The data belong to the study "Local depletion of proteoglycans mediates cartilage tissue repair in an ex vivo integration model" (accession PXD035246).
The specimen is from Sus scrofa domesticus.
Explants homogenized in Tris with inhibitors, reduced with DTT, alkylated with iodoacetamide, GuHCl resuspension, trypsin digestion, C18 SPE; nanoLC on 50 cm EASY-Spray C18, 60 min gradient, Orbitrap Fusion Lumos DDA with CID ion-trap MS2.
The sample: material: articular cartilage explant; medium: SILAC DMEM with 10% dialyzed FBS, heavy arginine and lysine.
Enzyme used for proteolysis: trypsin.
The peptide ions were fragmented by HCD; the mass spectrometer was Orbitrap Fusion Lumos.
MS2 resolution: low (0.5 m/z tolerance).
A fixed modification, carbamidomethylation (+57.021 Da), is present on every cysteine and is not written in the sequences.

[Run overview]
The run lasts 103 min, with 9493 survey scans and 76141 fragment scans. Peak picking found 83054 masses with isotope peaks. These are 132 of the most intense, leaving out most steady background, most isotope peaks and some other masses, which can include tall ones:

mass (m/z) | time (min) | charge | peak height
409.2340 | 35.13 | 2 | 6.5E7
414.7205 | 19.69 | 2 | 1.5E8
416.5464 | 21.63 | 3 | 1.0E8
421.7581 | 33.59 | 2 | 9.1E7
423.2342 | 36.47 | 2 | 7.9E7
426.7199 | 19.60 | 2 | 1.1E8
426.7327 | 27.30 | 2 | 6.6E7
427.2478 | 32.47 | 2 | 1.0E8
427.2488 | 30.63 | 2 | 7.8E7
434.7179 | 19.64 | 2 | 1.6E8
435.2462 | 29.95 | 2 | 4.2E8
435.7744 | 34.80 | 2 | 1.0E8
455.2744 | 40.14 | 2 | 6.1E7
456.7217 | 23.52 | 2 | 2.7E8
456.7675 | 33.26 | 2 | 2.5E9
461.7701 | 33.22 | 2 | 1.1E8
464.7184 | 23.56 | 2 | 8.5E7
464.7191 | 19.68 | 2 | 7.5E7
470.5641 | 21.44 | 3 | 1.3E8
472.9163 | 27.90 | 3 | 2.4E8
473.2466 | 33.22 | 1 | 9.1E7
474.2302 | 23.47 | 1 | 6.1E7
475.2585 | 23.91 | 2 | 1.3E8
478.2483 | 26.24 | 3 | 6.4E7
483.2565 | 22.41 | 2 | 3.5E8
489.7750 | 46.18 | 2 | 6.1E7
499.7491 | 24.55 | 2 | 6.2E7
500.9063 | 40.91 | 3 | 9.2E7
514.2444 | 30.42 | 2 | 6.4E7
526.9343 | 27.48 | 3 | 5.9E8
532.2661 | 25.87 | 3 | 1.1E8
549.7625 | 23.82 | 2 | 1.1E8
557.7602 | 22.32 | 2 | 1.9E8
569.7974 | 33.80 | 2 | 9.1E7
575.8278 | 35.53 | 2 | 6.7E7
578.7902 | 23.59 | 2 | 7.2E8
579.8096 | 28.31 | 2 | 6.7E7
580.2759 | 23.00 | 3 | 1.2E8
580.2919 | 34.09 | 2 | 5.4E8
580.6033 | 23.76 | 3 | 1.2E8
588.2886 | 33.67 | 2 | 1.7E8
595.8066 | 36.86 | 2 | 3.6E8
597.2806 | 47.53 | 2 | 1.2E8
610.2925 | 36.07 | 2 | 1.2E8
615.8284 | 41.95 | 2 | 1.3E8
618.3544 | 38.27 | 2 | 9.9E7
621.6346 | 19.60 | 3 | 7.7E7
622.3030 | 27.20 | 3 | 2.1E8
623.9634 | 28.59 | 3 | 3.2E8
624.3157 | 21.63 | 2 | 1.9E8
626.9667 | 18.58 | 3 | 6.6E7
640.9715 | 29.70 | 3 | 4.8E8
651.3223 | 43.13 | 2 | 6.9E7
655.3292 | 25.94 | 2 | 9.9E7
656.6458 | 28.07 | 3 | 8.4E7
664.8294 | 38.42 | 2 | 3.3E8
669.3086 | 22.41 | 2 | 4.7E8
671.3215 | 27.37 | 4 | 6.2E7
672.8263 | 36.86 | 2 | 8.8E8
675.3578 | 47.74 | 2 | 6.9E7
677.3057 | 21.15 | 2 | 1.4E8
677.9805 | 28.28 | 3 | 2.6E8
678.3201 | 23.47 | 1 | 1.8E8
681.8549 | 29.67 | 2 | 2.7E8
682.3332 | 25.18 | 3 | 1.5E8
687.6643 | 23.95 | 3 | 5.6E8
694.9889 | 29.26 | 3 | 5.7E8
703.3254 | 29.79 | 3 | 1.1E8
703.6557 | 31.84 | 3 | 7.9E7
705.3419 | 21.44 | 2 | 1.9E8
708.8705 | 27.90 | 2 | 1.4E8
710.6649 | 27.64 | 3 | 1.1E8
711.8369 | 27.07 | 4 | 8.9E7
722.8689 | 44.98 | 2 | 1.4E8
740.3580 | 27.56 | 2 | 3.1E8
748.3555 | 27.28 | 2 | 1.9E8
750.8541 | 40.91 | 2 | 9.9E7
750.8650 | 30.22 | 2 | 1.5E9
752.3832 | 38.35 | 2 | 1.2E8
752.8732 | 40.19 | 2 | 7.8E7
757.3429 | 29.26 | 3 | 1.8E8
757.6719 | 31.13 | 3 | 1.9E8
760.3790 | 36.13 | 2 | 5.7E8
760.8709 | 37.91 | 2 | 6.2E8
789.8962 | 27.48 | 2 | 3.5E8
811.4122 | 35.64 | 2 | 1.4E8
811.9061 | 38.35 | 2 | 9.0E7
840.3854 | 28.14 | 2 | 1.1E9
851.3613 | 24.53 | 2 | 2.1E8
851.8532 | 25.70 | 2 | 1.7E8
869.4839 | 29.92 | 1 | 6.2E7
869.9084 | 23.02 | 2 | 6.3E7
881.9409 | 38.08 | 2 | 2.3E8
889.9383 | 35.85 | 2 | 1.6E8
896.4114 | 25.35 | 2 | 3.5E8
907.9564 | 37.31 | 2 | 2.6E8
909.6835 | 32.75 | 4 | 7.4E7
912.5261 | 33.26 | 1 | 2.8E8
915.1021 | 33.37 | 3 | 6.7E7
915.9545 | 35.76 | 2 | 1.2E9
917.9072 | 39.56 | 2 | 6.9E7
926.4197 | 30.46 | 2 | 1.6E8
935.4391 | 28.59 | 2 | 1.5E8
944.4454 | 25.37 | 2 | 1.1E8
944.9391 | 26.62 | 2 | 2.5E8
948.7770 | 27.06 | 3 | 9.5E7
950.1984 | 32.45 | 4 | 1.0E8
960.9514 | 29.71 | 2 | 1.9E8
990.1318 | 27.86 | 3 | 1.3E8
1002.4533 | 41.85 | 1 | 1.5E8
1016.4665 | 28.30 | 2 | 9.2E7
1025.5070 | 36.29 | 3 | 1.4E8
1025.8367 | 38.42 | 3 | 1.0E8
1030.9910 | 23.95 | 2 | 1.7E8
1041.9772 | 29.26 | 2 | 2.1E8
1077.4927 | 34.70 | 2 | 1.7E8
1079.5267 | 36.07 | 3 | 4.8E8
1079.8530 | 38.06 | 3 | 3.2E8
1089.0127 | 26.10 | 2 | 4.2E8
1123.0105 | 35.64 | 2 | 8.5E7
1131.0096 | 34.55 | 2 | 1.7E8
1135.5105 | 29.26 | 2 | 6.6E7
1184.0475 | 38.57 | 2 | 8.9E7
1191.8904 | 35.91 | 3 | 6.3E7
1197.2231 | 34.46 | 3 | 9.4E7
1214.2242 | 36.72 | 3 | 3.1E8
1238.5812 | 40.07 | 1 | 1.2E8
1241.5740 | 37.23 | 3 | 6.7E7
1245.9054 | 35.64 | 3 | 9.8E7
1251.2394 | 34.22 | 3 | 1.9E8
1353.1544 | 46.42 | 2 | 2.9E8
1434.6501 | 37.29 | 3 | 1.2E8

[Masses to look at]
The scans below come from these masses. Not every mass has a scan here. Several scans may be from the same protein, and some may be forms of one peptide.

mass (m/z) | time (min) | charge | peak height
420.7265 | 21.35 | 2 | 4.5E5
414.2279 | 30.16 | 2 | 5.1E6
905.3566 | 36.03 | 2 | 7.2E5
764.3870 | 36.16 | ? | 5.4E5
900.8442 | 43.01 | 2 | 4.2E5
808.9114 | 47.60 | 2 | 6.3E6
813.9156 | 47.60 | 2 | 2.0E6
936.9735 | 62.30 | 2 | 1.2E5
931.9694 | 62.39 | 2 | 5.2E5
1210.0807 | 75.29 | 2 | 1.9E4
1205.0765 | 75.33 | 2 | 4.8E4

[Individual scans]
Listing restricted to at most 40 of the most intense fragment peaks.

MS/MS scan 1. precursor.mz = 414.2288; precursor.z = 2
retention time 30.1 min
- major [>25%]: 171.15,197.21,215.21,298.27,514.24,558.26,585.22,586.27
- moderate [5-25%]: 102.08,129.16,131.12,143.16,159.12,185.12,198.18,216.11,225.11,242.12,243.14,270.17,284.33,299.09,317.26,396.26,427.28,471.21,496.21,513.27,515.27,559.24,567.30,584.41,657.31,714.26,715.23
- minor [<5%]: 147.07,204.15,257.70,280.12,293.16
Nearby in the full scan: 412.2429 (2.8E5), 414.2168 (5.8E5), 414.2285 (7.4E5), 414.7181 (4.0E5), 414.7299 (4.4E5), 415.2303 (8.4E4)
Peak assignments:
* 185.12 = y1 +R[Label:13C(6)15N(4)]
* 298.27 = y2 +L
* 427.28 = y3 +E
* 514.24 = y4 +S
* 257.70 = y4++
* 585.22 = y5 +A
* 293.16 = y5++
* 243.14 = b2 +EL
* 280.12 = y2-H2O
* 496.21 = y4-H2O
* 567.30 = y5-H2O
* 225.11 = b2-H2O
* 513.27 = b5-NH3
* 102.08 = a1
* 215.21 = a2
* 515.27 = y4 iso1
* 586.27 = y5 iso1
Likeliest peptide: ELASELR[Label:13C(6)15N(4)]
Assignment confidence: 0.99
Also possible: none in contention
From: Thrombospondin-1 (THBS1, A0A8D1EM25)

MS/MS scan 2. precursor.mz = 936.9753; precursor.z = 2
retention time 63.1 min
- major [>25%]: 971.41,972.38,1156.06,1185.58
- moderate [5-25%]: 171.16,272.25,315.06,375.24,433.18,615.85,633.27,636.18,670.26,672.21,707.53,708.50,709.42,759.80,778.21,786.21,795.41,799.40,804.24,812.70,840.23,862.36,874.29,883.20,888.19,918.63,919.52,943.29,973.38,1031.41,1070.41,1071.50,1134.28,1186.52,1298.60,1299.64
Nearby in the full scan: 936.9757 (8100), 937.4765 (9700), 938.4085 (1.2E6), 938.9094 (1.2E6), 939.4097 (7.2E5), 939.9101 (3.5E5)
Peak assignments:
* 433.18 = y3 +FTR[Label:13C(6)15N(4)]
* 633.27 = y5 +SI
* 971.41 = y8 +PIQ
* 1070.41 = y9 +V
* 1185.58 = y10 +D
* 1298.60 = y11 +L
* 862.36 = y15-H2O++
* 670.26 = b6-H2O
* 786.21 = b7-NH3
* 874.29 = y7 or a8
* 972.38 = y8 iso1
* 1186.52 = y10 iso1
* 1299.64 = y11 iso1
Likeliest peptide: MENAELDVPIQSIFTR[Label:13C(6)15N(4)]
Assignment confidence: 0.99
Also possible: none in contention
From: Thrombospondin-1 (THBS1, A0A8D1EM25)

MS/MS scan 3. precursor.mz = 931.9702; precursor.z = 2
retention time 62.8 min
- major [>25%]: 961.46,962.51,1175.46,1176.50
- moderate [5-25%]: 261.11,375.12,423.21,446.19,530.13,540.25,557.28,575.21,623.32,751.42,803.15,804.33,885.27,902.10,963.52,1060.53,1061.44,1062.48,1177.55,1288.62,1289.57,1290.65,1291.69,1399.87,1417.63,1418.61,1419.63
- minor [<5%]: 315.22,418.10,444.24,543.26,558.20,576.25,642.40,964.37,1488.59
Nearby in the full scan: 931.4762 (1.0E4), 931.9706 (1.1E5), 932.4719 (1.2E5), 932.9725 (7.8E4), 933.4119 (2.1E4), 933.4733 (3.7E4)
Against scan 2, this peptide measures about 10.01 Da lighter. Moved by the same mass: scan 2's y3 to 423.21, y5 to 623.32, y8 to 961.46, y9 to 1060.53, y10 to 1175.46.
Peak assignments:
* 423.21 = y3 +FTR
* 623.32 = y5 +SI
* 751.42 = y6 +Q
* 961.46 = y8 +PI
* 1060.53 = y9 +V
* 1175.46 = y10 +D
* 1288.62 = y11 +L
* 1417.63 = y12 +E
* 1488.59 = y13 +A
* 261.11 = b2 +ME
* 375.12 = b3 +N
* 446.19 = b4 +A
* 575.21 = b5 +E
* 803.15 = b7 +LD
* 902.10 = b8 +V
* 1399.87 = y12-H2O
* 557.28 = b5-H2O
* 885.27 = b8-NH3
* 418.10 = a4
* 576.25 = b5 iso1
* 962.51 = y8 iso1
* 1061.44 = y9 iso1
* 1289.57 = y11 iso1
Likeliest peptide: MENAELDVPIQSIFTR
Assignment confidence: 0.99
Also possible: none in contention
From: Thrombospondin-1 (THBS1, A0A8D1EM25)

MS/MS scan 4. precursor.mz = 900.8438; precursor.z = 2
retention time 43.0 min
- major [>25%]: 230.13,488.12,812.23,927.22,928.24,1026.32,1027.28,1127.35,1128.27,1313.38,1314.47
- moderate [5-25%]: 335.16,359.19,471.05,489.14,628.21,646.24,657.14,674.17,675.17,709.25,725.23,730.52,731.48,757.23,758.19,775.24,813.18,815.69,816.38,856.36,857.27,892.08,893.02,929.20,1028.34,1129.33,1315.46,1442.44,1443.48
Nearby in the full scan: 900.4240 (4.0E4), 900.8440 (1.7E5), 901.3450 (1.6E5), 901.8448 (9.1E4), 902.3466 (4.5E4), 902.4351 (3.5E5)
Peak assignments:
* 335.16 = y2 +CR
* 725.23 = y5 +CTE
* 812.23 = y6 +S
* 927.22 = y7 +D
* 1026.32 = y8 +V
* 1127.35 = y9 +T
* 1313.38 = y10 +W
* 1442.44 = y11 +E
* 230.13 = b2 +NN[Deamidated]
* 359.19 = b3 +E
* 488.12 = b4 +E
* 674.17 = b5 +W
* 775.24 = b6 +T
* 471.05 = b4-NH3
* 657.14 = b5-NH3
* 757.23 = b6-H2O
* 758.19 = b6-NH3
* 856.36 = b7-H2O
* 646.24 = a5
* 892.08 = precursor-H2O++
* 489.14 = b4 iso1
* 675.17 = b5 iso1
* 813.18 = y6 iso1
* 928.24 = y7 iso1
* 1027.28 = y8 iso1
* 1128.27 = y9 iso1
* 1314.47 = y10 iso1
Likeliest peptide: NN[Deamidated]EEWTVDSCTECR
Assignment confidence: 0.70
Also possible: N[Deamidated]NEEWTVDSCTECR - 0.30
These differ only in where the modification sits.
From: Thrombospondin-1 (THBS1, A0A8D1EM25)

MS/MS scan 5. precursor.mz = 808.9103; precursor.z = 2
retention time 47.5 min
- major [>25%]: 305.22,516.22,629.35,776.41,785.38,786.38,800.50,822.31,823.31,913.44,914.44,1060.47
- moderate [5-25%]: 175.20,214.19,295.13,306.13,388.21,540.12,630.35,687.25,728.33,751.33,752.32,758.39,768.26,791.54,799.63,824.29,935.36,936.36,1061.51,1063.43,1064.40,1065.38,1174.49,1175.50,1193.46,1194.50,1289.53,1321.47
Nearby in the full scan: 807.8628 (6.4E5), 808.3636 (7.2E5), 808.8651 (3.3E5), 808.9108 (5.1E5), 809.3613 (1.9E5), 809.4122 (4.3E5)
Peak assignments:
* 175.20 = y1 +R
* 388.21 = y3 +NV
* 516.22 = y4 +Q
* 629.35 = y5 +L
* 728.33 = y6 +V
* 785.38 = y7 +G
* 913.44 = y8 +Q
* 1060.47 = y9 +F
* 1174.49 = y10 +N
* 1289.53 = y11 +D
* 214.19 = b3 +GGV
* 540.12 = b6-NH3
* 687.25 = b7-NH3
* 630.35 = y5 iso1
* 786.38 = y7 iso1
* 914.44 = y8 iso1
* 1061.51 = y9 iso1
* 1175.50 = y10 iso1
Likeliest peptide: GGVNDNFQGVLQNVR
Assignment confidence: 0.99
Also possible: none in contention
From: Thrombospondin-1 (THBS1, A0A8D1EM25)

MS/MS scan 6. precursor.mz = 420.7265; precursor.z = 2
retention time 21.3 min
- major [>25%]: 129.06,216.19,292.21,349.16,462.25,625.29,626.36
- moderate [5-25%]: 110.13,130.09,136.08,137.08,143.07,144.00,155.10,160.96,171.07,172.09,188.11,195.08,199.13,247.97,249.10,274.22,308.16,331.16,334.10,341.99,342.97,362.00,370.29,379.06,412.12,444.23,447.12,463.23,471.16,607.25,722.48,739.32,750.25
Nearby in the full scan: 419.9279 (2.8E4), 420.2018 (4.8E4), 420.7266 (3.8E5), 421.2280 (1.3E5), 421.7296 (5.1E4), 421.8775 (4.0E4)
Peak assignments:
* 155.10 = y1 +K[Label:13C(6)15N(2)]
* 292.21 = y2 +H
* 349.16 = y3 +G
* 462.25 = y4 +I
* 625.29 = y5 +Y
* 739.32 = y6 +N
* 370.29 = y6++
* 216.19 = b2 +TN
* 379.06 = b3 +Y
* 274.22 = y2-H2O
* 331.16 = y3-H2O
* 362.00 = b3-NH3
* 188.11 = a2
* 110.13 = H immonium
* 136.08 = Y immonium
* 463.23 = y4 iso1
* 626.36 = y5 iso1
Likeliest peptide: TNYIGHK[Label:13C(6)15N(2)]
Assignment confidence: 0.99
Also possible: none in contention
From: Thrombospondin-1 (THBS1, A0A8D1EM25)

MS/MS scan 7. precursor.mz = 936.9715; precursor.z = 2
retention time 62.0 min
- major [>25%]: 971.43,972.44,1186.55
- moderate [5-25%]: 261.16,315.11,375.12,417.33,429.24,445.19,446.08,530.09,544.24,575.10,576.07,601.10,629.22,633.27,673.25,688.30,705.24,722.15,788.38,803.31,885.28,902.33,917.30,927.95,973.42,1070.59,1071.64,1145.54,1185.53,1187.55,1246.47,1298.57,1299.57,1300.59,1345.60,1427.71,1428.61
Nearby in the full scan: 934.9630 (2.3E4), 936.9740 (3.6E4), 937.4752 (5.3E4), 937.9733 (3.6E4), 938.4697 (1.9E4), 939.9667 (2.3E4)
The same precursor as scan 2. Recurring here: scan 2's y5, y8, y9, y10 and y11.
Peak assignments:
* 633.27 = y5
* 971.43 = y8 +PIQ
* 1070.59 = y9 +V
* 1185.53 = y10 +D
* 1298.57 = y11 +L
* 1427.71 = y12 +E
* 261.16 = b2 +ME
* 375.12 = b3 +N
* 446.08 = b4 +A
* 575.10 = b5 +E
* 688.30 = b6 +L
* 803.31 = b7 +D
* 902.33 = b8 +V
* 429.24 = b4-NH3
* 885.28 = b8-NH3
* 927.95 = precursor-H2O++
* 972.44 = y8 iso1
* 1071.64 = y9 iso1
* 1299.57 = y11 iso1
* 1428.61 = y12 iso1
Likeliest peptide: MENAELDVPIQSIFTR[Label:13C(6)15N(4)]
Assignment confidence: 0.99
Also possible: none in contention
From: Thrombospondin-1 (THBS1, A0A8D1EM25)

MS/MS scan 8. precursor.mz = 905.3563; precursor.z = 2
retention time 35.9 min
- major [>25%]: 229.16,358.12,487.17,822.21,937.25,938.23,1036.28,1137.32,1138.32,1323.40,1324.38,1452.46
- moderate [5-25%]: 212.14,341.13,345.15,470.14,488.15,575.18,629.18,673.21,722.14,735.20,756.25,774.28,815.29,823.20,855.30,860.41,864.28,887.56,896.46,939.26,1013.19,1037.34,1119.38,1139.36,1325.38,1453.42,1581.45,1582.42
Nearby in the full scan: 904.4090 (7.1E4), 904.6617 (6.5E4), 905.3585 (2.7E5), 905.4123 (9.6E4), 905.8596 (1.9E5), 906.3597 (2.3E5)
Peak assignments:
* 345.15 = y2 +CR[Label:13C(6)15N(4)]
* 575.18 = y4 +TE
* 735.20 = y5 +C
* 822.21 = y6 +S
* 937.25 = y7 +D
* 1036.28 = y8 +V
* 1137.32 = y9 +T
* 1323.40 = y10 +W
* 1452.46 = y11 +E
* 1581.45 = y12 +E
* 229.16 = b2 +NN
* 358.12 = b3 +E
* 487.17 = b4 +E
* 673.21 = b5 +W
* 774.28 = b6 +T
* 1119.38 = y9-H2O
* 212.14 = b2-NH3
* 341.13 = b3-NH3
* 470.14 = b4-NH3
* 756.25 = b6-H2O
* 855.30 = b7-H2O
* 896.46 = precursor-H2O++
* 488.15 = b4 iso1
* 823.20 = y6 iso1
* 938.23 = y7 iso1
* 1037.34 = y8 iso1
* 1138.32 = y9 iso1
* 1324.38 = y10 iso1
* 1453.42 = y11 iso1
* 1582.42 = y12 iso1
Likeliest peptide: NNEEWTVDSCTECR[Label:13C(6)15N(4)]
Assignment confidence: 0.99
Also possible: none in contention
From: Thrombospondin-1 (THBS1, A0A8D1EM25)

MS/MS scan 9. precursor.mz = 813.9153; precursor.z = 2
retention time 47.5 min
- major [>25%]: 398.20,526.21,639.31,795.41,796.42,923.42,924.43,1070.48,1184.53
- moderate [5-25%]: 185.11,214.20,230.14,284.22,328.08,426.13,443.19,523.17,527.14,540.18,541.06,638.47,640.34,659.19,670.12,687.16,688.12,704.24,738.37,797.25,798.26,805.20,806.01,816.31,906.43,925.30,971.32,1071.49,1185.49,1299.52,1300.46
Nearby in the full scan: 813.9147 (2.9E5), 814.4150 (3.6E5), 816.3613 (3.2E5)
Compared with scan 5, the neutral mass is about 10.01 Da heavier. Shared peaks include scan 5's b3. Moved by the same mass: scan 5's y1 to 185.11, y3 to 398.20, y4 to 526.21, y5 to 639.31, y6 to 738.37.
Peak assignments:
* 185.11 = y1 +R[Label:13C(6)15N(4)]
* 284.22 = y2 +V
* 398.20 = y3 +N
* 526.21 = y4 +Q
* 639.31 = y5 +L
* 738.37 = y6 +V
* 795.41 = y7 +G
* 923.42 = y8 +Q
* 1070.48 = y9 +F
* 1184.53 = y10 +N
* 1299.52 = y11 +D
* 214.20 = b3 +GGV
* 328.08 = b4 +N
* 443.19 = b5 +D
* 704.24 = b7 +NF
* 906.43 = y8-NH3
* 426.13 = b5-NH3
* 540.18 = b6-NH3
* 687.16 = b7-NH3
* 971.32 = b10-NH3
* 527.14 = y4 iso1
* 541.06 = b6-NH3 iso1
* 640.34 = y5 iso1
* 688.12 = b7-NH3 iso1
* 796.42 = y7 iso1
* 924.43 = y8 iso1
* 1071.49 = y9 iso1
* 1185.49 = y10 iso1
* 1300.46 = y11 iso1
Likeliest peptide: GGVNDNFQGVLQNVR[Label:13C(6)15N(4)]
Assignment confidence: 0.99
Also possible: none in contention
From: Thrombospondin-1 (THBS1, A0A8D1EM25)

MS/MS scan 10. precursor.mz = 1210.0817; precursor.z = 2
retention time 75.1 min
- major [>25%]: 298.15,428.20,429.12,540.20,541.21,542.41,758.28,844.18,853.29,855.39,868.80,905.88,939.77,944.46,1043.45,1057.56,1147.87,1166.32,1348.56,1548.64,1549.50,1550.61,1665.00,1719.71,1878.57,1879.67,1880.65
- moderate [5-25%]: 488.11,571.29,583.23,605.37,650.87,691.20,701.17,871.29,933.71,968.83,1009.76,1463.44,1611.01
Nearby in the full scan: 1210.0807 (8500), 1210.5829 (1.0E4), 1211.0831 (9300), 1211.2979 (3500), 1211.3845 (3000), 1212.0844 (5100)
Peak assignments:
* 298.15 = y2 +LR[Label:13C(6)15N(4)]
* 540.20 = y4 +LE
* 944.46 = y8
* 1057.56 = y9 +L
* 1548.64 = y13
* 939.77 = y16++ +CGI
* 428.20 = b4
* 541.21 = b5 +I
* 701.17 = b6 +C
* 758.28 = b7 +G
* 871.29 = b8 +I
* 1879.67 = b17
* 853.29 = b8-H2O
* 1880.65 = b17 iso1
Likeliest peptide: DLQAICGISCDELSSMVLELR[Label:13C(6)15N(4)]
Assignment confidence: 0.99
Also possible: none in contention
From: Thrombospondin-1 (THBS1, A0A8D1EM25)

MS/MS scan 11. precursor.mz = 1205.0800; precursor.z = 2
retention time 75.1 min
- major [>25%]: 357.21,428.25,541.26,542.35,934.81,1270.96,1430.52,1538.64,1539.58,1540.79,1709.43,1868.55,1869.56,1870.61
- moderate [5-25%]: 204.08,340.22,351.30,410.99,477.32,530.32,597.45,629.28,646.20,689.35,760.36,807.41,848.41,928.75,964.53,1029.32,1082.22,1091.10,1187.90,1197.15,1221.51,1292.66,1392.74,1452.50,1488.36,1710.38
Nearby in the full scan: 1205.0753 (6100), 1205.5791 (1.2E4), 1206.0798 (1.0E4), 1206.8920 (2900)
Compared with scan 10, this peptide measures about 10.00 Da lighter. Shared peaks include scan 10's b4 and b5. Shifted by that mass: scan 10's y4 to 530.32, y13 to 1538.64.
Peak assignments:
* 530.32 = y4
* 629.28 = y5 +V
* 760.36 = y6 +M
* 646.20 = y11++
* 1538.64 = y13 +SC
* 1868.55 = y16 +CGI
* 1091.10 = y19++ +QAI
* 357.21 = b3 +DLQ
* 428.25 = b4 +A
* 541.26 = b5 +I
* 1082.22 = y19-H2O++
* 340.22 = b3-NH3
* 410.99 = b4-NH3
* 934.81 = y16++ or y8
Likeliest peptide: DLQAICGISCDELSSMVLELR
Assignment confidence: 0.99
Also possible: none in contention
From: Thrombospondin-1 (THBS1, A0A8D1EM25)

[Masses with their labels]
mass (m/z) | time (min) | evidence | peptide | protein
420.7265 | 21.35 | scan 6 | TNYIGHK[Label:13C(6)15N(2)] | THBS1
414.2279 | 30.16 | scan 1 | ELASELR[Label:13C(6)15N(4)] | THBS1
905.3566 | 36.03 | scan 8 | NNEEWTVDSCTECR[Label:13C(6)15N(4)] | THBS1
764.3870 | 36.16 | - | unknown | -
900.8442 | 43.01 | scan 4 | NN[Deamidated]EEWTVDSCTECR (site uncertain) | THBS1
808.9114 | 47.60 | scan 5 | GGVNDNFQGVLQNVR | THBS1
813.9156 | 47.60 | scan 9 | GGVNDNFQGVLQNVR[Label:13C(6)15N(4)] | THBS1
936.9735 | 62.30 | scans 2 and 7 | MENAELDVPIQSIFTR[Label:13C(6)15N(4)] | THBS1
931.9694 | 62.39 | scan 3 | MENAELDVPIQSIFTR | THBS1
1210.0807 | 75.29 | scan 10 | DLQAICGISCDELSSMVLELR[Label:13C(6)15N(4)] | THBS1
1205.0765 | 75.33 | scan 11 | DLQAICGISCDELSSMVLELR | THBS1

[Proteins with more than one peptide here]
- Scans 1, 2, 3, 4, 5, 6, 7, 8, 9, 10 and 11: 6 peptides of Thrombospondin-1 (THBS1, A0A8D1EM25). These scans cover residues 294-309, 322-336, 376-382, 385-405, 427-433 and 447-460 of its 1290 residues.